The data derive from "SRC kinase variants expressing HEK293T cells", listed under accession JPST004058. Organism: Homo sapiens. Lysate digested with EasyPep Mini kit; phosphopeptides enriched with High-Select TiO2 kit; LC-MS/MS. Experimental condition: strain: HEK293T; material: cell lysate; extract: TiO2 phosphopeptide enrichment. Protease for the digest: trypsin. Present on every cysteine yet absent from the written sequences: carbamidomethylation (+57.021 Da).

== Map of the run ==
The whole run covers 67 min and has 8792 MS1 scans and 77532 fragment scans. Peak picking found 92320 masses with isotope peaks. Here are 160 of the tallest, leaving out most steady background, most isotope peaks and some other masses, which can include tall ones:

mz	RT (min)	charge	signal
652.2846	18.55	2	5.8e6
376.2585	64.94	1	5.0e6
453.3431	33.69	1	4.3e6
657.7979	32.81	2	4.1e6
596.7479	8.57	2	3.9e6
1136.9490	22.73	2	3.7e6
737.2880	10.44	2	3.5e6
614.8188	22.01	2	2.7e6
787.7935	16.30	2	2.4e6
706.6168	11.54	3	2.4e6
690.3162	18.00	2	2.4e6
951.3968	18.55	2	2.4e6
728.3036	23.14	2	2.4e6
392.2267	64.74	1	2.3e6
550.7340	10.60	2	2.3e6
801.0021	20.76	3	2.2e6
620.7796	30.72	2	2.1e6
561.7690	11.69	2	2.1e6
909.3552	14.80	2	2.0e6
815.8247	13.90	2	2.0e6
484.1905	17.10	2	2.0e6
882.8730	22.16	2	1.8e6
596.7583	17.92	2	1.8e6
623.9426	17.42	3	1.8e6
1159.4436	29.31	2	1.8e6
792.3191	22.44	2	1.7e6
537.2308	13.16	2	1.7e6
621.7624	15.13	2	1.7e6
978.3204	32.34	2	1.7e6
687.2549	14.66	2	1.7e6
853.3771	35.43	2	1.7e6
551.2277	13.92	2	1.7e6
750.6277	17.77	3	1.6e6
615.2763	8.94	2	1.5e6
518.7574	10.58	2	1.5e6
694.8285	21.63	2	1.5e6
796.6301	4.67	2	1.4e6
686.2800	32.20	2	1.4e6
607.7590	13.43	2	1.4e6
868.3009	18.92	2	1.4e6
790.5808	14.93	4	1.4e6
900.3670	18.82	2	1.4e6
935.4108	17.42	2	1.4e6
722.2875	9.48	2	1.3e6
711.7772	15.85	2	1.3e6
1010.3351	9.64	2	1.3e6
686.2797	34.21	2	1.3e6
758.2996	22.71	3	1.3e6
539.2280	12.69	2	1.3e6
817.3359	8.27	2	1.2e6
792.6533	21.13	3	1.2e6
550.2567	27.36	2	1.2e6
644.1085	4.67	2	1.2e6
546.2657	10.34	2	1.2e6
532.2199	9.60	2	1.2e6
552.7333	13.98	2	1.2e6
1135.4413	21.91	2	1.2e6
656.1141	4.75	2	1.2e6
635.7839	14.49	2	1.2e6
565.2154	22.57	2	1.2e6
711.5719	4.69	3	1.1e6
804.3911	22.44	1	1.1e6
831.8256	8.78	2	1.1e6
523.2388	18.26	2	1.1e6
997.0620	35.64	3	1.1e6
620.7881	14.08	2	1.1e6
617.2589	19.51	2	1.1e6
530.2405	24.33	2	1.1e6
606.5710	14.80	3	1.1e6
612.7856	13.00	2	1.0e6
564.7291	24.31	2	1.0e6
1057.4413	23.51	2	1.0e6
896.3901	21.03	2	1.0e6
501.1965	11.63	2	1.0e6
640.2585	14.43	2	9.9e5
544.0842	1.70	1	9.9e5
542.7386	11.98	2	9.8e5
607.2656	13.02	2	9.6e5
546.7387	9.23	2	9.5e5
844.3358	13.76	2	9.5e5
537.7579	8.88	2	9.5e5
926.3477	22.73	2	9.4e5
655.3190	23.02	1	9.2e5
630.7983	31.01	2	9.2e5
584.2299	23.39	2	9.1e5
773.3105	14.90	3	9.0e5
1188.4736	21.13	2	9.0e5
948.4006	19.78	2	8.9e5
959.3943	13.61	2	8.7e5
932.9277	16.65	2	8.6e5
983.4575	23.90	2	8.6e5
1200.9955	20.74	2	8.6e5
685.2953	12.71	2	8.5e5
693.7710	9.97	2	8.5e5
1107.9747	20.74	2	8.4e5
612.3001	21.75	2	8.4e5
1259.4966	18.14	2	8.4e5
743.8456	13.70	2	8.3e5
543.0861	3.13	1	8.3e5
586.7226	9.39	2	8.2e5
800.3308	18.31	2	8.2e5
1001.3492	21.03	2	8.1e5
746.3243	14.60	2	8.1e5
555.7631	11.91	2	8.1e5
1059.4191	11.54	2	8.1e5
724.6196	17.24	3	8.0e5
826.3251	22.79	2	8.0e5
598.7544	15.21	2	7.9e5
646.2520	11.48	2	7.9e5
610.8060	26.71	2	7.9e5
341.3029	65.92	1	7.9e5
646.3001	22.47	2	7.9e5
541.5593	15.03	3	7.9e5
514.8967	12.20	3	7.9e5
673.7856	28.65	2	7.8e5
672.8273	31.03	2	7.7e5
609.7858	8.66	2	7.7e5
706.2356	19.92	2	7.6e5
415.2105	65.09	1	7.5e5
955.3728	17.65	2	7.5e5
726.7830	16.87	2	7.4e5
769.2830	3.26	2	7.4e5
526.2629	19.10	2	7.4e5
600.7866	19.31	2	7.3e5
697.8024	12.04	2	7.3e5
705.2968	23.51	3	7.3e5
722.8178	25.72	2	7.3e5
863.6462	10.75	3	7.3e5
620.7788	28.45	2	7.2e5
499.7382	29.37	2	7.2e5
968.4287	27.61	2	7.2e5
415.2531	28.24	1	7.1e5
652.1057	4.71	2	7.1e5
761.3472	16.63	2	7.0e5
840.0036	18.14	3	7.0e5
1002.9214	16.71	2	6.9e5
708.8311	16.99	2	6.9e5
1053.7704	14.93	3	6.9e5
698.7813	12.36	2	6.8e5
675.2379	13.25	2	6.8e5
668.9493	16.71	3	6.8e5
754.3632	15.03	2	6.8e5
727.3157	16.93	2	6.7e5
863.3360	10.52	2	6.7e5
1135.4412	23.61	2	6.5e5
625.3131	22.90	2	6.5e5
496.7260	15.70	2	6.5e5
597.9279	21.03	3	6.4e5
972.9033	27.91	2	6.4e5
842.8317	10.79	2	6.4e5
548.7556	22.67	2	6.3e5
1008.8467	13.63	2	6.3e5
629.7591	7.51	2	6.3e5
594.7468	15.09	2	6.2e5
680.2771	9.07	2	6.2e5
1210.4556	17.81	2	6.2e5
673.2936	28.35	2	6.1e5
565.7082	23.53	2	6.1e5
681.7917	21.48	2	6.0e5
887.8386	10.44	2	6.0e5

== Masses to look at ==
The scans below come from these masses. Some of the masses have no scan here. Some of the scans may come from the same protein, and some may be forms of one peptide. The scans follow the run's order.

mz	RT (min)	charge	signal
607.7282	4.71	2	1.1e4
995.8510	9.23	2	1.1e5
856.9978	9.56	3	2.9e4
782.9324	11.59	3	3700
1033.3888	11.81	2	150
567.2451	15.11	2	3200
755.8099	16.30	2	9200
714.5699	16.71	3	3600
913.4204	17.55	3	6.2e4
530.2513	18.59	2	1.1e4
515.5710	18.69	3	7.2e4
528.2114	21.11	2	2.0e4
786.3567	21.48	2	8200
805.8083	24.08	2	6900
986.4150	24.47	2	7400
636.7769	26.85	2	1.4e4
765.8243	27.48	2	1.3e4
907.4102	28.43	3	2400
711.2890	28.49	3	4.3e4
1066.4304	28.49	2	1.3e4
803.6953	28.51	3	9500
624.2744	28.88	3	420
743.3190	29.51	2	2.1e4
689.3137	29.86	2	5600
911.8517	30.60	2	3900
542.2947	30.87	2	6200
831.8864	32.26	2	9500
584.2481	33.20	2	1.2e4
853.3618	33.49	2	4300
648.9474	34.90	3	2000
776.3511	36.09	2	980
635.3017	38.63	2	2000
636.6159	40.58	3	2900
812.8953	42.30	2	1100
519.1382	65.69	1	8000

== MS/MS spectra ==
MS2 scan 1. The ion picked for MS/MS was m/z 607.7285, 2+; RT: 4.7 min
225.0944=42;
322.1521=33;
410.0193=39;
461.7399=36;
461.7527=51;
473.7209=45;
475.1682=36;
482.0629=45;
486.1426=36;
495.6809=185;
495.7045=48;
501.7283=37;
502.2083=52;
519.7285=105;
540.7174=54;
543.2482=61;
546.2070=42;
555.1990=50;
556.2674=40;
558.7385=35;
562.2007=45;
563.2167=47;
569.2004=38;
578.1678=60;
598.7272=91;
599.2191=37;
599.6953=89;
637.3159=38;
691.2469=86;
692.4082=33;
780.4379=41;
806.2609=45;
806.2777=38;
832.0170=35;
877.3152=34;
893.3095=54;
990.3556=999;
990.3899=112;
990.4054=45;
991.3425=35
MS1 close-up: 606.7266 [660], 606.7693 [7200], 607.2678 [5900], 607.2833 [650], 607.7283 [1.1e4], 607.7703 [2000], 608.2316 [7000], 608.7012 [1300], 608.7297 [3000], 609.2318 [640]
Match: SHPSDESGY[Phospho]R, near certain, 99%
Ion assignments: {"y8": 990.3556, "y8²⁺": 495.6809, "precursor-H2O²⁺": 598.7272, "y5": 691.2469, "y7": 893.3095, "y9-H2O²⁺": 555.1990, "y4": 562.2007, "b2": 225.0944, "y6": 806.2777, "precursor-NH3²⁺": 599.2191, "y3": 475.1682, "precursor-H3PO4²⁺": 558.7385, "b3": 322.1521}

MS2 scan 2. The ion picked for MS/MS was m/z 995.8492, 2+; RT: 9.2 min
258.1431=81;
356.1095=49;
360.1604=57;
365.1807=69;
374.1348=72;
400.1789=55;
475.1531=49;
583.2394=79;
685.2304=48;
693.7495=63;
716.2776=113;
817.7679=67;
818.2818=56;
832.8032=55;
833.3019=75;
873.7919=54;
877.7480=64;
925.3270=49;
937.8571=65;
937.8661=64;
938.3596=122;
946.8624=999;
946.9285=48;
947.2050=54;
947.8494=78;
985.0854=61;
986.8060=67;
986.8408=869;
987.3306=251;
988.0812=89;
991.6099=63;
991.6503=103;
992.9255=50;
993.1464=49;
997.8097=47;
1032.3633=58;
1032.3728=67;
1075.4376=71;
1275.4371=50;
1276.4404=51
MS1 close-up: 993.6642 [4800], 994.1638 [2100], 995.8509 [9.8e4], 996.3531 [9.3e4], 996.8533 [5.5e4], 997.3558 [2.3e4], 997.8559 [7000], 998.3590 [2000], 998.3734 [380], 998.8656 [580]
Match: EVENEDEDDDDS[Phospho]DKEK, toss-up, 60%
Ion assignments: {"precursor-H3PO4²⁺": 946.8624, "precursor-H2O²⁺": 986.8408, "precursor-NH3²⁺": 987.3306, "b6": 716.2776, "y2-H2O": 258.1431, "b5-H2O": 583.2394, "y14-H3PO4²⁺ iso1": 833.3019, "y14-H3PO4²⁺": 832.8032, "b15-H3PO4²⁺": 873.7919, "y10 iso1": 1276.4404, "y10": 1275.4371}

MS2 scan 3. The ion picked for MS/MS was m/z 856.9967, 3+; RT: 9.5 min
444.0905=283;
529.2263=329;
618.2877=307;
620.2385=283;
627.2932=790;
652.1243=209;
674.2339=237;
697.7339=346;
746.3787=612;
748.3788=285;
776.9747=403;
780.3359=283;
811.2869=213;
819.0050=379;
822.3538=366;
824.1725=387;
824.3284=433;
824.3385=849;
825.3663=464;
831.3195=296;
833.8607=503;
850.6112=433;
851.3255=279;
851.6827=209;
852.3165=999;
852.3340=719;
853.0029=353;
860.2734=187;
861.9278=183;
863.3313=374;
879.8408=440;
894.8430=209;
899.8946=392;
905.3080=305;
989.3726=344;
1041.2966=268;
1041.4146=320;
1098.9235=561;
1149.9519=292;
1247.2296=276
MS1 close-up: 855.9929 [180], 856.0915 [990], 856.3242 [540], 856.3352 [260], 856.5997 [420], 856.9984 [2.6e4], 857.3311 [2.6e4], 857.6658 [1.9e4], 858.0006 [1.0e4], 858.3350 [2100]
Match: NEEDEGHSNS[Phospho]S[Phospho]PRHSEAATAQR, long shot, 10% / NEEDEGHSNSS[Phospho]PRHS[Phospho]EAATAQR, long shot, 10% / NEEDEGHS[Phospho]NSS[Phospho]PRHSEAATAQR, long shot, 10% / NEEDEGHSNS[Phospho]SPRHS[Phospho]EAATAQR, long shot, 10%
Ion assignments (best match): {"precursor-H3PO4³⁺": 824.3385, "y7": 746.3787, "y19²⁺": 1098.9235, "y15²⁺": 879.8408, "y18²⁺": 1041.4146, "precursor-NH3³⁺": 851.3255, "b6": 674.2339, "b7": 811.2869, "b14-NH3²⁺": 860.2734}

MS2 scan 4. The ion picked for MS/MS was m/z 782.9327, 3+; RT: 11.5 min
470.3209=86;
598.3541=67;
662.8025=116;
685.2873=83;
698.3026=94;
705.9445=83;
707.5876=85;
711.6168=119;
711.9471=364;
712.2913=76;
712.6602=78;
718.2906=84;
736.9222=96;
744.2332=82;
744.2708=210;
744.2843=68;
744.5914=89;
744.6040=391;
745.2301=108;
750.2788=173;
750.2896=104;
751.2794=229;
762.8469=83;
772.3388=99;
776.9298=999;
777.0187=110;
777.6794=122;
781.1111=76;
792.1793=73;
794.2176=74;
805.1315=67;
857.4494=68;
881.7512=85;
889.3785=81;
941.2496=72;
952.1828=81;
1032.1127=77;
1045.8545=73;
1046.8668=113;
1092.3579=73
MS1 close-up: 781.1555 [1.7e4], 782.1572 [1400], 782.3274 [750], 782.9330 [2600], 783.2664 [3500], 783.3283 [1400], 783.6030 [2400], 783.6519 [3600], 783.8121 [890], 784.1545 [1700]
Match: not identified

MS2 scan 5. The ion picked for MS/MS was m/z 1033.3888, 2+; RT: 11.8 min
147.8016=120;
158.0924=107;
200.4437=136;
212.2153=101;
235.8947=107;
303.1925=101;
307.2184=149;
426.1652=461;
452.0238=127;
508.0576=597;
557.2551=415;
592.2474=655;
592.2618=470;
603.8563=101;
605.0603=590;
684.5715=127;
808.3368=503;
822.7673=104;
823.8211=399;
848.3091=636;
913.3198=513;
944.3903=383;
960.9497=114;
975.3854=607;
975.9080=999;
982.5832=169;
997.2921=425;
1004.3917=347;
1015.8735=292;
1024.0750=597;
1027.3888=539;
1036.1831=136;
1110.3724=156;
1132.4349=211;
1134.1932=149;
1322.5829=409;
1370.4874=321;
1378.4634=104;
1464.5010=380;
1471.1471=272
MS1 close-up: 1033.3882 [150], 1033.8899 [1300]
Match: EIQSGSSSS[Phospho]DAEESSEDNK, long shot, 30% / EIQSGSSS[Phospho]SDAEESSEDNK, long shot, 15% / EIQSGSS[Phospho]SSDAEESSEDNK, long shot, 10%
Ion assignments (best match): {"y16²⁺": 848.3091, "y7": 808.3368, "y5": 592.2618, "y13": 1464.5010, "b13-NH3": 1370.4874}

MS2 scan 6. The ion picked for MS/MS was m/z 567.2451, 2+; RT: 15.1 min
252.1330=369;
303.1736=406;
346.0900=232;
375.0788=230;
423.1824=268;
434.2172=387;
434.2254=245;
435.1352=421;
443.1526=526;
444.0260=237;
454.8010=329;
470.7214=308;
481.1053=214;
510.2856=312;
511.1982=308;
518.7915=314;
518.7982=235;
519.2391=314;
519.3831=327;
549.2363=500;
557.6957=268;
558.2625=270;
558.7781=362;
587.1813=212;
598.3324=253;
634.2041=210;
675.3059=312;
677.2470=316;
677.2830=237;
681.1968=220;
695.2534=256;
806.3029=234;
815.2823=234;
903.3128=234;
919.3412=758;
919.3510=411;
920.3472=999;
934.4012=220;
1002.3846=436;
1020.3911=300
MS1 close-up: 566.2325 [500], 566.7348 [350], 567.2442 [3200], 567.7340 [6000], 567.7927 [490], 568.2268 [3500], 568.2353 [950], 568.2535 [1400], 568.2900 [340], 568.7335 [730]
Match: LTNQY[Phospho]MQR, near certain, 99%
Ion assignments: {"y7-H2O": 1002.3846, "y6": 919.3510, "y2": 303.1736, "y3": 434.2172, "y4": 677.2470, "y7": 1020.3911}

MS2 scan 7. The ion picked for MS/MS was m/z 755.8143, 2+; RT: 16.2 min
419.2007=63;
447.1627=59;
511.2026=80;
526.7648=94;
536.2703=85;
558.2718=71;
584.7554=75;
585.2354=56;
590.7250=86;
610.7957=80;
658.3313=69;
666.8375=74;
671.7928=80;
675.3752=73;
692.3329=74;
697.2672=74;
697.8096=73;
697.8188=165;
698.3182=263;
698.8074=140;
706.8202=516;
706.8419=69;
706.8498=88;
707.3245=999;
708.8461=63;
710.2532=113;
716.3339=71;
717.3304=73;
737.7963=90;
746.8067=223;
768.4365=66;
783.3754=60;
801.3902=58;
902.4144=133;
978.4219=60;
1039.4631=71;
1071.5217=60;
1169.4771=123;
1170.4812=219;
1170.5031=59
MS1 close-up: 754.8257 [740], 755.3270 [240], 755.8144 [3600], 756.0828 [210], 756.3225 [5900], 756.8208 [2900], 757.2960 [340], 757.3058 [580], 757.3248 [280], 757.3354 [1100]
Match: VY[Phospho]EHTSRFS[Phospho]PK, likely, 75% / VY[Phospho]EHTS[Phospho]RFSPK, long shot, 20%
Ion assignments (best match): {"precursor-H3PO4²⁺": 706.8202, "precursor-H2O²⁺": 746.8067, "y7": 902.4144, "b9-H3PO4": 1169.4771, "b5": 710.2532, "y9²⁺": 584.7554, "y10-H2O²⁺": 697.2672, "y8": 1039.4631, "b9-H3PO4²⁺": 585.2354}

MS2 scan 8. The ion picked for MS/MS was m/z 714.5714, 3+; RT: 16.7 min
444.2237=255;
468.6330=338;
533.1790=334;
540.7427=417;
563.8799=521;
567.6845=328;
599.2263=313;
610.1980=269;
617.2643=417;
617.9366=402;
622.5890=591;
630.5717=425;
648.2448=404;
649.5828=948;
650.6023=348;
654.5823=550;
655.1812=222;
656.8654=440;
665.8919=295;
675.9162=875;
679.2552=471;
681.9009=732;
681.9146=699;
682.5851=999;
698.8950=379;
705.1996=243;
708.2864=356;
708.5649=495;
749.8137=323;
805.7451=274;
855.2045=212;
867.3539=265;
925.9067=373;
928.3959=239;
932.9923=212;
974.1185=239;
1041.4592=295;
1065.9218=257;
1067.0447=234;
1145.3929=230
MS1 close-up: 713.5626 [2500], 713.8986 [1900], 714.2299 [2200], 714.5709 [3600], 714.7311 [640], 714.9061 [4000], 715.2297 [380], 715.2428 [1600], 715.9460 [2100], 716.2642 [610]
Match: unknown

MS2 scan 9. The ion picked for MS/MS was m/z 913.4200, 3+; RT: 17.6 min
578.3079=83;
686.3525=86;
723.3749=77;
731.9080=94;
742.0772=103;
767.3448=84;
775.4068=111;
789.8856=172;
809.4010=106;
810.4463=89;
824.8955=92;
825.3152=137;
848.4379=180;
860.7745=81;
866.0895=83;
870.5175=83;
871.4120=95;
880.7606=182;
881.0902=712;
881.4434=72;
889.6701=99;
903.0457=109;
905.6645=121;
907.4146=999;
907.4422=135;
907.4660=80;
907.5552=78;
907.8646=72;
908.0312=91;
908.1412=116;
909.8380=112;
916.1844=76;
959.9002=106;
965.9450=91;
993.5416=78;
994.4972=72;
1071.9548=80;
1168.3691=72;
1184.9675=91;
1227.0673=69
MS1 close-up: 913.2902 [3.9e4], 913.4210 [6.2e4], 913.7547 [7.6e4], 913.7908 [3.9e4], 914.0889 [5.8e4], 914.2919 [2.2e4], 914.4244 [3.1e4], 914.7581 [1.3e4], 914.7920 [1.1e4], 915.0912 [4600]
Match: ERPVQSLKTS[Phospho]RDTS[Phospho]PSSGSAVSSSK, long shot, 10% / ERPVQSLKTS[Phospho]RDTSPS[Phospho]SGSAVSSSK, long shot, 5% / ERPVQSLKTSRDT[Phospho]S[Phospho]PSSGSAVSSSK, long shot, 5% / ERPVQSLKT[Phospho]SRDTS[Phospho]PSSGSAVSSSK, long shot, 5%
Ion assignments (best match): {"precursor-H2O³⁺": 907.4146, "precursor-H3PO4³⁺": 880.7606, "b13²⁺": 789.8856, "y9": 809.4010, "b7": 810.4463, "b19-H2O²⁺": 1071.9548}

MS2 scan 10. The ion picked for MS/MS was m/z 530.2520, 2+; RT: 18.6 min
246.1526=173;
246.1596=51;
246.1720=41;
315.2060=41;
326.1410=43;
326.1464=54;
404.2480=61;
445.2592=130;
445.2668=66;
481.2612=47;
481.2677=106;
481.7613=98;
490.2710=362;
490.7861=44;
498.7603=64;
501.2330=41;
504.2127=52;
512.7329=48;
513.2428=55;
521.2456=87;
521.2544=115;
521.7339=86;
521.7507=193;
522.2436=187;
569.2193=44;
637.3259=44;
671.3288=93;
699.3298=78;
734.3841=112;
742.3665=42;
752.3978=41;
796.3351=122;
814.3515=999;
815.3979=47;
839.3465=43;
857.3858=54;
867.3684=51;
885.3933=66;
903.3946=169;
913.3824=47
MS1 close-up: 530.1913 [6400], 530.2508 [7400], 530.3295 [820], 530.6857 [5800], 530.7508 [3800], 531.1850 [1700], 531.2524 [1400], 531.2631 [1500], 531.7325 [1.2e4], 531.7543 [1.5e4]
Match: RSVY[Phospho]IDAR, very likely, 90%
Ion assignments: {"b6": 814.3515, "y7": 903.3946, "b6-H2O": 796.3351, "a5": 671.3288, "precursor-H2O²⁺": 521.2456, "precursor-NH3²⁺": 521.7339, "b5": 699.3298, "b7": 885.3933, "y2": 246.1596, "b7-H2O": 867.3684, "precursor-H3PO4²⁺": 481.2612, "b4-NH3": 569.2193}

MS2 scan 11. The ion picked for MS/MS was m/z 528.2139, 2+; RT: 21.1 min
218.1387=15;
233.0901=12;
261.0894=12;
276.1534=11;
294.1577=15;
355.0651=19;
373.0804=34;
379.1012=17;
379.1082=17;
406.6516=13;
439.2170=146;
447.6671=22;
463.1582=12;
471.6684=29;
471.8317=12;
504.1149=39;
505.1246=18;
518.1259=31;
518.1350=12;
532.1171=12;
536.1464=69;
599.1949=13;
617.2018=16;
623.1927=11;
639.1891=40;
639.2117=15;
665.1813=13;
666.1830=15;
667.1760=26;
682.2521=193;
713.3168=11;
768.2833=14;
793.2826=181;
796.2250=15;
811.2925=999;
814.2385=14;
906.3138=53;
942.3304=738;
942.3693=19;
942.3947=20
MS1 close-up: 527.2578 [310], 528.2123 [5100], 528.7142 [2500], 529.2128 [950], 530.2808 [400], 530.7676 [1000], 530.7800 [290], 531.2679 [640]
Match: IMEY[Phospho]YEK, near certain, 99%
Ion assignments: {"y5": 811.2925, "y6": 942.3304, "y4": 682.2521, "y5-H2O": 793.2826, "y3": 439.2170, "int EY[Phospho]": 373.0804, "y6²⁺": 471.6684, "b4": 617.2018, "int EY[Phospho]YE": 665.1813, "b4-H2O": 599.1949, "int ME": 261.0894, "y6-NH3²⁺": 463.1582, "y2": 276.1534}

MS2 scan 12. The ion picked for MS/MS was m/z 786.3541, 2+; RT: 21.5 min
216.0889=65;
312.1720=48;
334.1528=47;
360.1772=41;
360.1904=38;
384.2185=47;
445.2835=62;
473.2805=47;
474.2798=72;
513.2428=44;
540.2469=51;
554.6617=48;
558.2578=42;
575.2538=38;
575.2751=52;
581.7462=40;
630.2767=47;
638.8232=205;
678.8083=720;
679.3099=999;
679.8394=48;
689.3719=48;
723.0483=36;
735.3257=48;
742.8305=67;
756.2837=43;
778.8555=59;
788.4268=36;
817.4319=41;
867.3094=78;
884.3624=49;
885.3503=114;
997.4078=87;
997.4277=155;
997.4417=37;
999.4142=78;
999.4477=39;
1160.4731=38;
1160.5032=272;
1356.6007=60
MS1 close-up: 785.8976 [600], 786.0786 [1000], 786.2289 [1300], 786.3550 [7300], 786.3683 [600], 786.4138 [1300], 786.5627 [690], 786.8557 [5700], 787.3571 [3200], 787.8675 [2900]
Match: SQPVYIQY[Phospho]SNHR, near certain, 98%
Ion assignments: {"y10²⁺ iso1": 679.3099, "y10²⁺": 678.8083, "y8": 1160.5032, "y7": 997.4277, "y6-NH3": 867.3094, "y11²⁺": 742.8305, "y10": 1356.6007, "b5": 575.2751, "y2": 312.1720, "y9²⁺": 630.2767, "y4": 513.2428, "y5": 756.2837, "b5-NH3": 558.2578, "int PVY": 360.1904}

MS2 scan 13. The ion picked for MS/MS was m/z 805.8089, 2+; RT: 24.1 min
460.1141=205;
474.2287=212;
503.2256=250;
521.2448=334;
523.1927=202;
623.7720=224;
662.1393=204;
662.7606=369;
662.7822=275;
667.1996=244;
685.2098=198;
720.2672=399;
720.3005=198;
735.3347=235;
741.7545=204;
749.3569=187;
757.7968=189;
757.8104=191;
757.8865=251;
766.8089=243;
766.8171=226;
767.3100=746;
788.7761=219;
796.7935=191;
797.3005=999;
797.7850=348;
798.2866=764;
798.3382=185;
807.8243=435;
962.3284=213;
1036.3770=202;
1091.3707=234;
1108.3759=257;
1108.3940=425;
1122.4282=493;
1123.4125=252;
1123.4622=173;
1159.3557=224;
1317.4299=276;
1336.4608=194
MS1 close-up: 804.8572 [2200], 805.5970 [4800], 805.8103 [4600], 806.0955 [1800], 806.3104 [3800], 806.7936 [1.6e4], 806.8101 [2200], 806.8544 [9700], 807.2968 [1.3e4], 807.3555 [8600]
Match: KFEDEY[Phospho]SEY[Phospho]LK, very likely, 85%
Ion assignments: {"b8": 1108.3940, "y9-H2O": 1317.4299, "y3": 503.2256, "b9-H2O²⁺": 667.1996, "y7": 1091.3707, "y6": 962.3284, "int EY[Phospho]S": 460.1141, "y10²⁺": 741.7545, "precursor-H2O²⁺": 796.7935}

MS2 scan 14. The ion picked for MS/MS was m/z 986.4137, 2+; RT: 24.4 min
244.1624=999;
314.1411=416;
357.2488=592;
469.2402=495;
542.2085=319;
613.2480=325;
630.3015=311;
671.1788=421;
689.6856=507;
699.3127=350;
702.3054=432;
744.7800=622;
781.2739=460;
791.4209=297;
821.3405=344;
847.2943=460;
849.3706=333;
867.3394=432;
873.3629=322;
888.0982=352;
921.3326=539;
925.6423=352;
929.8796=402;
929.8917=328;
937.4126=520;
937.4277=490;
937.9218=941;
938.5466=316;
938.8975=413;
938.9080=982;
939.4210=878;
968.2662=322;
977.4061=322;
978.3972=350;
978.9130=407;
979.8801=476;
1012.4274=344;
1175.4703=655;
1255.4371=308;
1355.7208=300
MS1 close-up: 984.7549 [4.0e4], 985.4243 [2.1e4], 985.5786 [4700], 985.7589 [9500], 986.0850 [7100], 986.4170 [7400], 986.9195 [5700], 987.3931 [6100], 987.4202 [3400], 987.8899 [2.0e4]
Match: VASETHS[Phospho]EGSEYEELPK, long shot, 25% / VASETHSEGSEY[Phospho]EELPK, long shot, 15% / VASET[Phospho]HSEGSEYEELPK, long shot, 10% / VASETHSEGS[Phospho]EYEELPK, long shot, 5%
Ion assignments (best match): {"y2": 244.1624, "precursor-H3PO4²⁺ iso1": 937.9218, "y3": 357.2488, "b8": 921.3326, "precursor-H3PO4²⁺": 937.4277, "precursor-H2O²⁺": 977.4061}

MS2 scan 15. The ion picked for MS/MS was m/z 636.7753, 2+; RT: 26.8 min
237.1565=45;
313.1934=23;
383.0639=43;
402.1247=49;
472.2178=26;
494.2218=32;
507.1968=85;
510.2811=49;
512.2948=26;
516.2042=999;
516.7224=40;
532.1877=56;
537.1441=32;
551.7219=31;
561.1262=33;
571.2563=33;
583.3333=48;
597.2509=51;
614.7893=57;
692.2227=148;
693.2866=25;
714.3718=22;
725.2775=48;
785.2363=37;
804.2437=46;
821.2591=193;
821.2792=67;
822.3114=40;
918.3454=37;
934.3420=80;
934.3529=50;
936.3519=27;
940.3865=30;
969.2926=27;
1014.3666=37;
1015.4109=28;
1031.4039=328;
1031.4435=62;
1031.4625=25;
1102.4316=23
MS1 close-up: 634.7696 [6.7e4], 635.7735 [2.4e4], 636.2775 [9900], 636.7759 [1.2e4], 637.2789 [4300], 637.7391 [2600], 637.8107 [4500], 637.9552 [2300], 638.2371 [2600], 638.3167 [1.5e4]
Match: GLAPIECY[Phospho]NR, near certain, 99%
Ion assignments: {"y7²⁺": 516.2042, "y7": 1031.4039, "y5": 821.2591, "y4": 692.2227, "y7-H2O²⁺": 507.1968, "y3": 532.1877, "y6": 934.3529, "y5-H2O²⁺": 402.1247, "y5-NH3": 804.2437, "y7-NH3": 1014.3666, "y8²⁺": 551.7219, "y8": 1102.4316}

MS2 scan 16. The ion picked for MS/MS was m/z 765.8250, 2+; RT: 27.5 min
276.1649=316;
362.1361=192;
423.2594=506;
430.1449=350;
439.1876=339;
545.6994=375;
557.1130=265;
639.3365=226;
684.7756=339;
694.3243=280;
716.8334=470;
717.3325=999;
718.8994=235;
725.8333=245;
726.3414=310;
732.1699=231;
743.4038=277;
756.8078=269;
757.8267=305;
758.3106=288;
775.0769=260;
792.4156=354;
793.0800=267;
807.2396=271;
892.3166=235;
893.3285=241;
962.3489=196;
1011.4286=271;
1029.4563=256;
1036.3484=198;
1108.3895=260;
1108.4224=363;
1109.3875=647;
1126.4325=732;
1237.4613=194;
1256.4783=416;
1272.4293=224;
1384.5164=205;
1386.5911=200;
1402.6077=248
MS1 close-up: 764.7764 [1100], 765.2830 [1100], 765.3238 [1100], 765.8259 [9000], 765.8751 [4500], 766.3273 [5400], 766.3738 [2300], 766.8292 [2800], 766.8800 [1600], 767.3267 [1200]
Match: KFEDEY[Phospho]SEYLK, very likely, 90%
Ion assignments: {"y8": 1126.4325, "y3": 423.2594, "precursor-H3PO4²⁺": 716.8334, "b8-H2O²⁺": 545.6994, "y8-H2O": 1108.4224, "precursor-H2O²⁺": 756.8078, "b8": 1108.3895, "b6": 892.3166, "y5": 639.3365, "b10": 1384.5164, "y9-H2O": 1237.4613}

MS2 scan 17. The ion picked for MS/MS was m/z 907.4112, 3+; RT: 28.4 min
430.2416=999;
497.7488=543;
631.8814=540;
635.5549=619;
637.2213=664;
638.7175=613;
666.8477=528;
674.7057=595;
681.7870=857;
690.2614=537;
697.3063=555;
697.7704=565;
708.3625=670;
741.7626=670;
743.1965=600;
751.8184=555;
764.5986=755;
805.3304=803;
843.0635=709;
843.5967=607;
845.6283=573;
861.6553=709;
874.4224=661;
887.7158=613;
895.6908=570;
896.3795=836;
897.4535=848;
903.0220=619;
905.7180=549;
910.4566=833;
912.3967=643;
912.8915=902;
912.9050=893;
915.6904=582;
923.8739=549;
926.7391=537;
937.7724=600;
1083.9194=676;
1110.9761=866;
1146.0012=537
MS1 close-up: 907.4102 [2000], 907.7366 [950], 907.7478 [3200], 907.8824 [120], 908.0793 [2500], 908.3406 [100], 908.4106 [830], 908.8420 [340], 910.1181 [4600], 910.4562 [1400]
Match: IRGPEESQPPQLY[Phospho]AADEEEAPGTR, toss-up, 60%
Ion assignments: {"y4": 430.2416, "y16²⁺ iso1": 912.8915, "y16²⁺ iso1": 912.9050, "b8": 897.4535, "y16²⁺": 912.3967, "b9²⁺": 497.7488, "b20²⁺": 1146.0012, "b12²⁺": 666.8477}

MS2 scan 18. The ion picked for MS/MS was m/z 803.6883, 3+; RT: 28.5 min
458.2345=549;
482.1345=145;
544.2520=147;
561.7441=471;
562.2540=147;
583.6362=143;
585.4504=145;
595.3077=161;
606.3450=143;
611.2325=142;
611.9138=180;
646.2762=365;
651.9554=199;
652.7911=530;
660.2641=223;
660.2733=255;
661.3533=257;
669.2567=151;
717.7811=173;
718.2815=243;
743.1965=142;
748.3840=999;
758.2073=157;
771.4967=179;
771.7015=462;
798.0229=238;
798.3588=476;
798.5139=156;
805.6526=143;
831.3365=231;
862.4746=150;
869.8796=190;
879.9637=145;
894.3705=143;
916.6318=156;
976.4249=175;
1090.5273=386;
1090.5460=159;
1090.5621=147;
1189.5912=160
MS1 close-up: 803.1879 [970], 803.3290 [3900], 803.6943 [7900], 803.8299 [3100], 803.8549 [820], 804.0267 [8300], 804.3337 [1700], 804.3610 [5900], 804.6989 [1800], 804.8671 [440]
Match: REGPGS[Phospho]EPDSQVDGGLSGASLGEK, long shot, 35% / REGPGSEPDS[Phospho]QVDGGLSGASLGEK, long shot, 25%
Ion assignments (best match): {"y8": 748.3840, "precursor-NH3³⁺ iso1": 798.3588, "b11-H3PO4²⁺": 561.7441, "y7": 661.3533, "b13²⁺ iso1": 718.2815, "precursor-NH3³⁺": 798.0229, "b16²⁺": 831.3365, "b12²⁺": 660.2641, "y20-H2O²⁺": 976.4249, "b13²⁺": 717.7811, "y13²⁺": 595.3077, "y13": 1189.5912, "y12": 1090.5460, "b18-H2O²⁺": 894.3705}

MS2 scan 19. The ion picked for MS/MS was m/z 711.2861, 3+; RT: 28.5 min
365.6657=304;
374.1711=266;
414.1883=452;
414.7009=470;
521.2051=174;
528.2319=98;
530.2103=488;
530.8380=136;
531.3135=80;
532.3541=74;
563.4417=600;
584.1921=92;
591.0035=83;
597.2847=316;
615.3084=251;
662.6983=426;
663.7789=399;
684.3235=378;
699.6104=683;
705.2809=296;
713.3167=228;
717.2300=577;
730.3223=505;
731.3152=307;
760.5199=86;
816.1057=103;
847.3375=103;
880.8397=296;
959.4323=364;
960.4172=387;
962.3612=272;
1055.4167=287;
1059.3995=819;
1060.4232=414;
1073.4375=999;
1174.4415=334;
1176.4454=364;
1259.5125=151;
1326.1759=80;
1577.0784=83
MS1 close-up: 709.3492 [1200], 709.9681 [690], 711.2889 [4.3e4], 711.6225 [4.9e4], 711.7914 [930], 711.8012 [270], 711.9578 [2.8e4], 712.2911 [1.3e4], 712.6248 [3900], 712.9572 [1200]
Match: KDEELDPMDPSSY[Phospho]SDAPR, very likely, 85%
Ion assignments: {"b9": 1073.4375, "y9": 1059.3995, "b6": 730.3223, "y9²⁺": 530.2103, "b7²⁺": 414.1883, "b12-H2O²⁺": 663.7789, "y10": 1174.4415, "b5-H2O": 597.2847, "b6²⁺": 365.6657, "precursor-H2O³⁺": 705.2809, "b9-H2O": 1055.4167, "y8": 962.3612, "y9-H2O²⁺": 521.2051, "y5-NH3": 528.2319}

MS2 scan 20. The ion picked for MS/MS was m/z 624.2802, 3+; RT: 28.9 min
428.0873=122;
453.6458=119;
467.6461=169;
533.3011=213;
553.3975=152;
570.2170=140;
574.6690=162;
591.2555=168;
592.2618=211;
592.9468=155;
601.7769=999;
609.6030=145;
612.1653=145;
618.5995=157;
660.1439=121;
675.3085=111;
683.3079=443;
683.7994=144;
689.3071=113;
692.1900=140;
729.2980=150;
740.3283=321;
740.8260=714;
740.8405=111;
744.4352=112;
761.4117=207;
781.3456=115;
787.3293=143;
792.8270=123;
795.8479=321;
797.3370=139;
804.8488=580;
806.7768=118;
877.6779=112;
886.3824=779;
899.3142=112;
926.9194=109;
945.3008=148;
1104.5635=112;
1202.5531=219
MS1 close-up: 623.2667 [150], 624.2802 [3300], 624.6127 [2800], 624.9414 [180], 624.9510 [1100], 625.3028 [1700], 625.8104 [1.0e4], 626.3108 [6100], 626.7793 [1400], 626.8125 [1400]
Match: VYENYPTY[Phospho]DLTERK, very likely, 95%
Ion assignments: {"y9²⁺": 601.7769, "y13²⁺": 886.3824, "y12²⁺": 804.8488, "y10²⁺": 683.3079, "y11²⁺": 740.3283, "y12-H2O²⁺": 795.8479, "y9": 1202.5531, "y4": 533.3011, "y6": 761.4117, "y13³⁺": 591.2555, "precursor-NH3³⁺": 618.5995, "int YENY": 570.2170}

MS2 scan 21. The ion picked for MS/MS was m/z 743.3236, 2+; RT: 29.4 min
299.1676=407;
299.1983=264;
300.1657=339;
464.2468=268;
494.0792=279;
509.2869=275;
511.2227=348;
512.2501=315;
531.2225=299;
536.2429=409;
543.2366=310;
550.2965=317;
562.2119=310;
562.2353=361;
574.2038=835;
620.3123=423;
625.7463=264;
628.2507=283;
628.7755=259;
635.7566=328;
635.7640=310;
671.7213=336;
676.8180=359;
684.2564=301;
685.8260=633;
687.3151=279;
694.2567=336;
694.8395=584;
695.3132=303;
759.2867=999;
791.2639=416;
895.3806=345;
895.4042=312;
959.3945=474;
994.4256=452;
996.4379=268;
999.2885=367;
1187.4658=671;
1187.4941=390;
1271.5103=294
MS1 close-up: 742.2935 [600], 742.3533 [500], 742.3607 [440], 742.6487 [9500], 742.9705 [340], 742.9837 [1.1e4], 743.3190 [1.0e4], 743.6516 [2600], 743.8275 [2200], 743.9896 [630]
Match: NLALDEAGQRS[Phospho]TM, toss-up, 55% / NLALDEAGQRST[Phospho]M, long shot, 35%
Ion assignments (best match): {"y6": 759.2867, "y4": 574.2038, "y10": 1187.4658, "b3": 299.1676, "b9-NH3": 895.4042, "y5-H2O": 684.2564}

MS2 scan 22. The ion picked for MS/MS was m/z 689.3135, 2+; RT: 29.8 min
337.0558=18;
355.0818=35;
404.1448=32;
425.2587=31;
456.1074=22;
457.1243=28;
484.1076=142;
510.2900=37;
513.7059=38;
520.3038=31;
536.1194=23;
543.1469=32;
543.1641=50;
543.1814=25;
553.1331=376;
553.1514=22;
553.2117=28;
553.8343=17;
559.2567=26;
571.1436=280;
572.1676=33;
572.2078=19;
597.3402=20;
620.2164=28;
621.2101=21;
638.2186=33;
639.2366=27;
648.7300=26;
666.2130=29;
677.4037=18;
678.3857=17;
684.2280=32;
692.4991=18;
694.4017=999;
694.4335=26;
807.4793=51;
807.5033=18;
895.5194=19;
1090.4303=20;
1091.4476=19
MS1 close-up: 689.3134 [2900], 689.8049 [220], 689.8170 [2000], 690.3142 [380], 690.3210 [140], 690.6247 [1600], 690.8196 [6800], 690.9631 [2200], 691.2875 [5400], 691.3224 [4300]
Match: [Gln->pyro-Glu]-QY[Phospho]ESLPATHIR, near certain, 99%
Ion assignments: {"y6": 694.4017, "b4-H2O": 553.1331, "b4": 571.1436, "b3": 484.1076, "y7": 807.4793, "a4": 543.1469, "b5": 684.2280, "y3": 425.2587, "b5-H2O": 666.2130, "b9": 1090.4303, "y5": 597.3402, "b2-H2O": 337.0558}

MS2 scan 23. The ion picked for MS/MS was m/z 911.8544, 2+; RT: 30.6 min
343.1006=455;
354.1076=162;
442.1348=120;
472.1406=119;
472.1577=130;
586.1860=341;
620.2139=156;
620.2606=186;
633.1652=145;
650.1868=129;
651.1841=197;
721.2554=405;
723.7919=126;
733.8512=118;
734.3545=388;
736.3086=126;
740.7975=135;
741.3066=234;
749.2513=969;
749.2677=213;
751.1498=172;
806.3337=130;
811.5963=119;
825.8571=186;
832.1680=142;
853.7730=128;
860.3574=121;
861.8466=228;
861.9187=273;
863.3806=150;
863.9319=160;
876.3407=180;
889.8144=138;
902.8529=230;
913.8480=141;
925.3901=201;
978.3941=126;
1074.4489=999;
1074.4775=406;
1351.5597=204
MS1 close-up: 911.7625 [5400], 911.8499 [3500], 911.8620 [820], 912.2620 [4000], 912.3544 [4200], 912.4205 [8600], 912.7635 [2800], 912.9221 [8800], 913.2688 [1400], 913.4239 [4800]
Match: VY[Phospho]ENYPTY[Phospho]DLTER, very likely, 85%
Ion assignments: {"y8": 1074.4489, "b5": 749.2513, "b2": 343.1006, "a5": 721.2554, "b4": 586.1860, "precursor-H2O²⁺": 902.8529, "y10": 1351.5597, "y6": 876.3407, "y11²⁺": 740.7975, "int PTY[Phospho]": 442.1348, "b3": 472.1406}

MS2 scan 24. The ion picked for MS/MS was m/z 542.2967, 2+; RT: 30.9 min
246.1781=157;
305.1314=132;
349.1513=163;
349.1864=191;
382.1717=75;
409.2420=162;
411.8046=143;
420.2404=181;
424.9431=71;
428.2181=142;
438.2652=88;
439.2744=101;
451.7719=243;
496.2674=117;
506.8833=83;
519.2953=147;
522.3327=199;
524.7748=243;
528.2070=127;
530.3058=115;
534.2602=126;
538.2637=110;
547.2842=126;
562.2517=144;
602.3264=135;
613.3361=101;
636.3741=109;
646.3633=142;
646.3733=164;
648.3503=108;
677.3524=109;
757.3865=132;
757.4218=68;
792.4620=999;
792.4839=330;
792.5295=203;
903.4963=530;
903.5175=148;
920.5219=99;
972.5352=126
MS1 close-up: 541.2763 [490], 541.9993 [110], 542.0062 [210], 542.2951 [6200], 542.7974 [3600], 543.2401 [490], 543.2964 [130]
Match: YQGVNLYVK, near certain, 99%
Ion assignments: {"y7": 792.4620, "y8-NH3": 903.4963, "y4": 522.3327, "b3": 349.1513, "y3": 409.2420, "y2": 246.1781, "b5": 562.2517, "y5": 636.3741, "y8": 920.5219}

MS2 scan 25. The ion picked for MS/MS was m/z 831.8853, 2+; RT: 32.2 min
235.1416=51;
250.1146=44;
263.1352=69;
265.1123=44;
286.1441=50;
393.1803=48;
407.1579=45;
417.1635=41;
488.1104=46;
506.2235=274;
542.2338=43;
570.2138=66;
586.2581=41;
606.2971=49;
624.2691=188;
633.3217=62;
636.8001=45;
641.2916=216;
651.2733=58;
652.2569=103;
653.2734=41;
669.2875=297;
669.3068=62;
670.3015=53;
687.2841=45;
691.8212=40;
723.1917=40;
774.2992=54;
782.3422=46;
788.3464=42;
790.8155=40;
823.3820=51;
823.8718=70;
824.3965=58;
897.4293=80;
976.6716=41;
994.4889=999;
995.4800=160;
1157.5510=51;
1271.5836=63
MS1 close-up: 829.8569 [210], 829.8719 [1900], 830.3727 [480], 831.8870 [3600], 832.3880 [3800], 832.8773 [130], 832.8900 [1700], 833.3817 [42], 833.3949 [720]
Match: VYENYPTYDLTER, near certain, 99%
Ion assignments: {"y8": 994.4889, "b5": 669.2875, "b4": 506.2235, "a5": 641.2916, "b5-NH3": 652.2569, "y7": 897.4293, "b2": 263.1352, "y10": 1271.5836, "y5": 633.3217, "b5-H2O": 651.2733, "precursor-NH3²⁺": 823.3820, "y9": 1157.5510, "a2": 235.1416, "y12²⁺": 782.3422, "int YEN": 407.1579, "y11-H2O²⁺": 691.8212}

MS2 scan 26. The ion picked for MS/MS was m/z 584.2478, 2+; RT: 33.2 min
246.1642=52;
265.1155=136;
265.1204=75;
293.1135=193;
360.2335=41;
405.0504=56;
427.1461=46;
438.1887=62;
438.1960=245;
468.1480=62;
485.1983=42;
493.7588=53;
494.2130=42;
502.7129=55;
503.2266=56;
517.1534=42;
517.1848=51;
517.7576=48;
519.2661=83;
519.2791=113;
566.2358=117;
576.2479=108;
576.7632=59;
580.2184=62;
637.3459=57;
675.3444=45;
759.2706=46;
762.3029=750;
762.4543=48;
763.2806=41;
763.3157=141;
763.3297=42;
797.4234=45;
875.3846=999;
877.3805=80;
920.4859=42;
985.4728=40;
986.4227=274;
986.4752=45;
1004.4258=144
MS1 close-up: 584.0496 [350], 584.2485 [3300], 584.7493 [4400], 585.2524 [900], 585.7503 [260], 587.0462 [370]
Match: YELY[Phospho]CLAR, near certain, 99%
Ion assignments: {"y6": 875.3846, "y5": 762.3029, "y7-H2O": 986.4227, "y6²⁺": 438.1960, "b2": 293.1135, "y7": 1004.4258, "y4": 519.2661, "a2": 265.1204, "y7²⁺": 502.7129, "int LY[Phospho]C": 517.1534}

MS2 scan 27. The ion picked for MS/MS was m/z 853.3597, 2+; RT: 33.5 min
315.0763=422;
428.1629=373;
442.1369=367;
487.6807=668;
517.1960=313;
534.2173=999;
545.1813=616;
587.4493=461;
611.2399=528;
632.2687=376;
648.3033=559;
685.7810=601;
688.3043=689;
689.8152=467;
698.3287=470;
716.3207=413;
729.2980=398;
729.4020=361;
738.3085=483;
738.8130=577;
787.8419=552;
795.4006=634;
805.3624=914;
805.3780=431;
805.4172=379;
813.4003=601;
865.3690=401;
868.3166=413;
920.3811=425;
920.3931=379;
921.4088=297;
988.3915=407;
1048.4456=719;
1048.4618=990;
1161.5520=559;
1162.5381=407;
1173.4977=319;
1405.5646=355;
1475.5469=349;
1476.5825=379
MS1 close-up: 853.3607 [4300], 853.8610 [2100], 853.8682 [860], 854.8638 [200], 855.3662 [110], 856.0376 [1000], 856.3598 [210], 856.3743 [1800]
Match: MVAY[Phospho]LQDSALDDER, near certain, 99%
Ion assignments: {"y4": 534.2173, "y9": 1048.4618, "y7": 805.3624, "b4": 545.1813, "y12²⁺ iso1": 738.8130, "y10": 1161.5520, "y13²⁺": 787.8419, "y12²⁺": 738.3085, "b8": 988.3915, "y12-H2O²⁺": 729.2980, "y8": 920.3931, "int AY[Phospho]L": 428.1629, "y4-NH3": 517.1960}

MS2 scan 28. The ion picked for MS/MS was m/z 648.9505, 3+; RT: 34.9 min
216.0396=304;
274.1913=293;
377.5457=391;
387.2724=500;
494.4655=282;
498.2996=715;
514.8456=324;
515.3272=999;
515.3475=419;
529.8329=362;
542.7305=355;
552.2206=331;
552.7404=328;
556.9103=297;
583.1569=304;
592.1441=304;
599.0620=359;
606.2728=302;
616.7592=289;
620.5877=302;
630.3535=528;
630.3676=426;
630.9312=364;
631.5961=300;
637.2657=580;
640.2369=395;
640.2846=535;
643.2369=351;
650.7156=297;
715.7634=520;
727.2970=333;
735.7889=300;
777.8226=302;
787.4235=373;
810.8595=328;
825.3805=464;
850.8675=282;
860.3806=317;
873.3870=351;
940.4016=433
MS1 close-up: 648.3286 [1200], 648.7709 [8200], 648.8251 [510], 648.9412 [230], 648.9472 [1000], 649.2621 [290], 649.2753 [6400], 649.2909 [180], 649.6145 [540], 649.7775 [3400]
Match: EPFFHGQDNY[Phospho]DQLVR, very likely, 90%
Ion assignments: {"y4": 515.3272, "y4-NH3": 498.2996, "b5-H2O": 640.2846, "y5": 630.3535, "b11²⁺": 715.7634, "y3": 387.2724, "b7-H2O": 825.3805, "b8-H2O": 940.4016, "y8-H2O²⁺": 542.7305, "y6": 873.3870, "y12-NH3²⁺": 777.8226, "y2": 274.1913, "y13-H2O²⁺": 850.8675}

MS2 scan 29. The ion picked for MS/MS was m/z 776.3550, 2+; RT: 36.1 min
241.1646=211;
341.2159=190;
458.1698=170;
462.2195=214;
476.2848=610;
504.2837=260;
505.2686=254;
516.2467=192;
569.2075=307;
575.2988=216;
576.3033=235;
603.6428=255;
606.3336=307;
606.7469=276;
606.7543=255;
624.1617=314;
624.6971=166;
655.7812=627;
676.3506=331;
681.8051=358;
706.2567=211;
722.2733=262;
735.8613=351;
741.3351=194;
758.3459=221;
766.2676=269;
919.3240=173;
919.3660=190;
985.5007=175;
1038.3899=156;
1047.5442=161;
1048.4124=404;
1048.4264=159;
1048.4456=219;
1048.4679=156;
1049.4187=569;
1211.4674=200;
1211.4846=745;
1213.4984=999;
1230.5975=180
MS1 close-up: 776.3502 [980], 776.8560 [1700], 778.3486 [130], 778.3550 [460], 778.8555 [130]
Match: AGLVYEY[Phospho]TLGEEK, near certain, 99%
Ion assignments: {"y9": 1211.4846, "y10²⁺": 655.7812, "a5": 476.2848, "y6": 676.3506, "b5": 504.2837, "int LVYE": 505.2686, "y5": 575.2988, "y4": 462.2195, "b4": 341.2159, "y7": 919.3660, "int Y[Phospho]TL": 458.1698, "y8": 1048.4264}

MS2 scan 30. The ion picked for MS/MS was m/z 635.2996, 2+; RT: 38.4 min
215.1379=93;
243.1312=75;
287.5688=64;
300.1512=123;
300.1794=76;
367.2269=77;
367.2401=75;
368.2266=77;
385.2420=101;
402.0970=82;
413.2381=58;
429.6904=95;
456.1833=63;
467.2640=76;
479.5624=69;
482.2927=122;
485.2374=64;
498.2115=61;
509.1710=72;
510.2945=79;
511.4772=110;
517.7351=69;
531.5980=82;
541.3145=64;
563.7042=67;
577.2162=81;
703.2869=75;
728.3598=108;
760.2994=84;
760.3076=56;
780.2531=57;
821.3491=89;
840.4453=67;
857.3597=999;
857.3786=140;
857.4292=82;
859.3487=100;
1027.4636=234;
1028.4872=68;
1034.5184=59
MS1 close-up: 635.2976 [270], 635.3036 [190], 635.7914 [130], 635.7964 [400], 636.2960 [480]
Match: LEGLPPSWY[Phospho]K, very likely, 85%
Ion assignments: {"y6": 857.3597, "y8": 1027.4636, "b3": 300.1512, "a4": 385.2420, "a2": 215.1379, "b5": 510.2945, "b2": 243.1312, "b4": 413.2381, "y5": 760.3076}

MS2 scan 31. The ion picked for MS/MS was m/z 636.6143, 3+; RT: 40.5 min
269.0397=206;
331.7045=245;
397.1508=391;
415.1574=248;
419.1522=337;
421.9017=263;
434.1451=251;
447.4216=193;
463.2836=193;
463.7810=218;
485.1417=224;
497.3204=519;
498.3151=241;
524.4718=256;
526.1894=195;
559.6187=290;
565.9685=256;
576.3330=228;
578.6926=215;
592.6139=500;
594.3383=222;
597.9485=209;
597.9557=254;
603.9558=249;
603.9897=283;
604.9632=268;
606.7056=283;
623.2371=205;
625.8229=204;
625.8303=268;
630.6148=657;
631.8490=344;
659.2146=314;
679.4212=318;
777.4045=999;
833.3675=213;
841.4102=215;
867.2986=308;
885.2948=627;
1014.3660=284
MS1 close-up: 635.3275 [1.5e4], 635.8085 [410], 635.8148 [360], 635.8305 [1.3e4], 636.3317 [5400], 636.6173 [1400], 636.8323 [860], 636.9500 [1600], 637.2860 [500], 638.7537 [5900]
Match: QS[Phospho]SFEPEFVIS[Phospho]PRPK, toss-up, 45% / QSS[Phospho]FEPEFVIS[Phospho]PRPK, toss-up, 45%
Ion assignments (best match): {"y6": 777.4045, "precursor-H2O³⁺": 630.6148, "b7": 885.2948, "y4": 497.3204, "y6-H3PO4": 679.4212, "b5": 659.2146, "b7-H2O": 867.2986, "b8-H2O": 1014.3660, "precursor-H3PO4³⁺": 603.9558, "y10-H3PO4²⁺": 576.3330, "y8-H3PO4²⁺ iso1": 463.7810, "y14-H3PO4²⁺": 841.4102, "y8-H3PO4²⁺": 463.2836}

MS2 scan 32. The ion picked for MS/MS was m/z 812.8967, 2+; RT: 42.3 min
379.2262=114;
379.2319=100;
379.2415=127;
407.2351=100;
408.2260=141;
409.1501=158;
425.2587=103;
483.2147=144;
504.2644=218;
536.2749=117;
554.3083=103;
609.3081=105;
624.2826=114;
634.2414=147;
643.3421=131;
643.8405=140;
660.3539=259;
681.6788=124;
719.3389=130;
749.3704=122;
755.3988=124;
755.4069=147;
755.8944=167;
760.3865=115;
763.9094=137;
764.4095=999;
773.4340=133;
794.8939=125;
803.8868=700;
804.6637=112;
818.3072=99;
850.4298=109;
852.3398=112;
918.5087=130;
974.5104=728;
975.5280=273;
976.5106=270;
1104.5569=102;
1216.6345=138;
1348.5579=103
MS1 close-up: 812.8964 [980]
Match: QLS[Phospho]LEGSGLGVEDLK, very likely, 90%
Ion assignments: {"y10": 974.5104, "precursor-H2O²⁺": 803.8868, "y6": 660.3539, "y4": 504.2644, "b3": 409.1501, "b5-NH3": 634.2414, "y12": 1216.6345, "precursor-H3PO4²⁺": 763.9094, "y7": 773.4340, "b8": 852.3398, "b13-NH3": 1348.5579}

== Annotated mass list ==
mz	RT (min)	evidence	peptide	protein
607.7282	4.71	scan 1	SHPSDESGY[Phospho]R	a variant or close relative of PPHLN1
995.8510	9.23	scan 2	EVENEDEDDDDS[Phospho]DKEK (uncertain)	BCCIP, if the peptide is right
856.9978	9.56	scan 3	NEEDEGHSNS[Phospho]S[Phospho]PRHSEAATAQR (only a guess)	HNRNPD, if the peptide is right
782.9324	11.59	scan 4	unknown	-
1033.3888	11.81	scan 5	EIQSGSSSS[Phospho]DAEESSEDNK (only a guess)	ATRX, if the peptide is right
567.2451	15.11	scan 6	LTNQY[Phospho]MQR	PABPC1 (or a close relative)
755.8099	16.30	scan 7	VY[Phospho]EHTSRFS[Phospho]PK (site uncertain)	ATRX
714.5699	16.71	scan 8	unknown	-
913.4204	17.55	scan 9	ERPVQSLKTS[Phospho]RDTS[Phospho]PSSGSAVSSSK (only a guess)	PPHLN1, if the peptide is right
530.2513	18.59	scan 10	RSVY[Phospho]IDAR	ZC3H15
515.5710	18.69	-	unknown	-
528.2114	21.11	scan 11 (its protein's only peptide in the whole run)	IMEY[Phospho]YEK	ATP6V1E1 (or a close relative) (rests on one peptide)
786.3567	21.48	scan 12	SQPVYIQY[Phospho]SNHR	PTBP3
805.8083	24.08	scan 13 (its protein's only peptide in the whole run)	KFEDEY[Phospho]SEY[Phospho]LK	PPIL3 (rests on one peptide)
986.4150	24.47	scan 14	VASETHS[Phospho]EGSEYEELPK (only a guess)	PRRC2B, if the peptide is right
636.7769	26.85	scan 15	GLAPIECY[Phospho]NR	SMCHD1
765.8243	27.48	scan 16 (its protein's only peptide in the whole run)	KFEDEY[Phospho]SEYLK	PPIL3 (rests on one peptide)
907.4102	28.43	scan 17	IRGPEESQPPQLY[Phospho]AADEEEAPGTR (uncertain)	EXOSC6, if the peptide is right
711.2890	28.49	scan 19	KDEELDPMDPSSY[Phospho]SDAPR	PQBP1
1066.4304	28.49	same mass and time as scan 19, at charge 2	KDEELDPMDPSSY[Phospho]SDAPR	PQBP1
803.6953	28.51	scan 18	REGPGS[Phospho]EPDSQVDGGLSGASLGEK (only a guess)	PRRC2B, if the peptide is right
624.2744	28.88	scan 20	VYENYPTY[Phospho]DLTERK	DEK
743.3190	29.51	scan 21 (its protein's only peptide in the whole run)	NLALDEAGQRS[Phospho]TM (site uncertain)	CYBRD1 (rests on one peptide)
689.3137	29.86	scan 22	[Gln->pyro-Glu]-QY[Phospho]ESLPATHIR	MTA3
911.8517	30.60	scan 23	VY[Phospho]ENYPTY[Phospho]DLTER	DEK
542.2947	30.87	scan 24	YQGVNLYVK	PABPC1 (or a close relative)
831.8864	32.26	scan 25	VYENYPTYDLTER	DEK
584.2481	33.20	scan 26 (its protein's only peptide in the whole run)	YELY[Phospho]CLAR	KTI12 (rests on one peptide)
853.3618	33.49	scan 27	MVAY[Phospho]LQDSALDDER	GIGYF2
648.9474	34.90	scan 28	EPFFHGQDNY[Phospho]DQLVR	CSNK2A2
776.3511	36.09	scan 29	AGLVYEY[Phospho]TLGEEK	CCT6A (or a close relative)
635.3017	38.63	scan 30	LEGLPPSWY[Phospho]K	PQBP1
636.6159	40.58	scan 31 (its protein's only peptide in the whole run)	QS[Phospho]SFEPEFVIS[Phospho]PRPK (site uncertain)	RMI1 (rests on one peptide)
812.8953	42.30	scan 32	QLS[Phospho]LEGSGLGVEDLK	SYNRG
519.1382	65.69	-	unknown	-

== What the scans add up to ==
- Scans 6 and 24: 2 peptides of Polyadenylate-binding protein 1 (PABPC1, P11940). These scans cover residues 291-299 and 378-385 of its 636 residues. Each could also come from a close relative.
- Scans 19 and 30: 2 peptides of Polyglutamine-binding protein 1 (PQBP1, O60828). These scans cover residues 45-54 and 197-214 of its 265 residues.
- Scans 20, 23 and 25: 2 peptides of Protein DEK (DEK, P35659). These scans cover residues 350-363 of its 375 residues.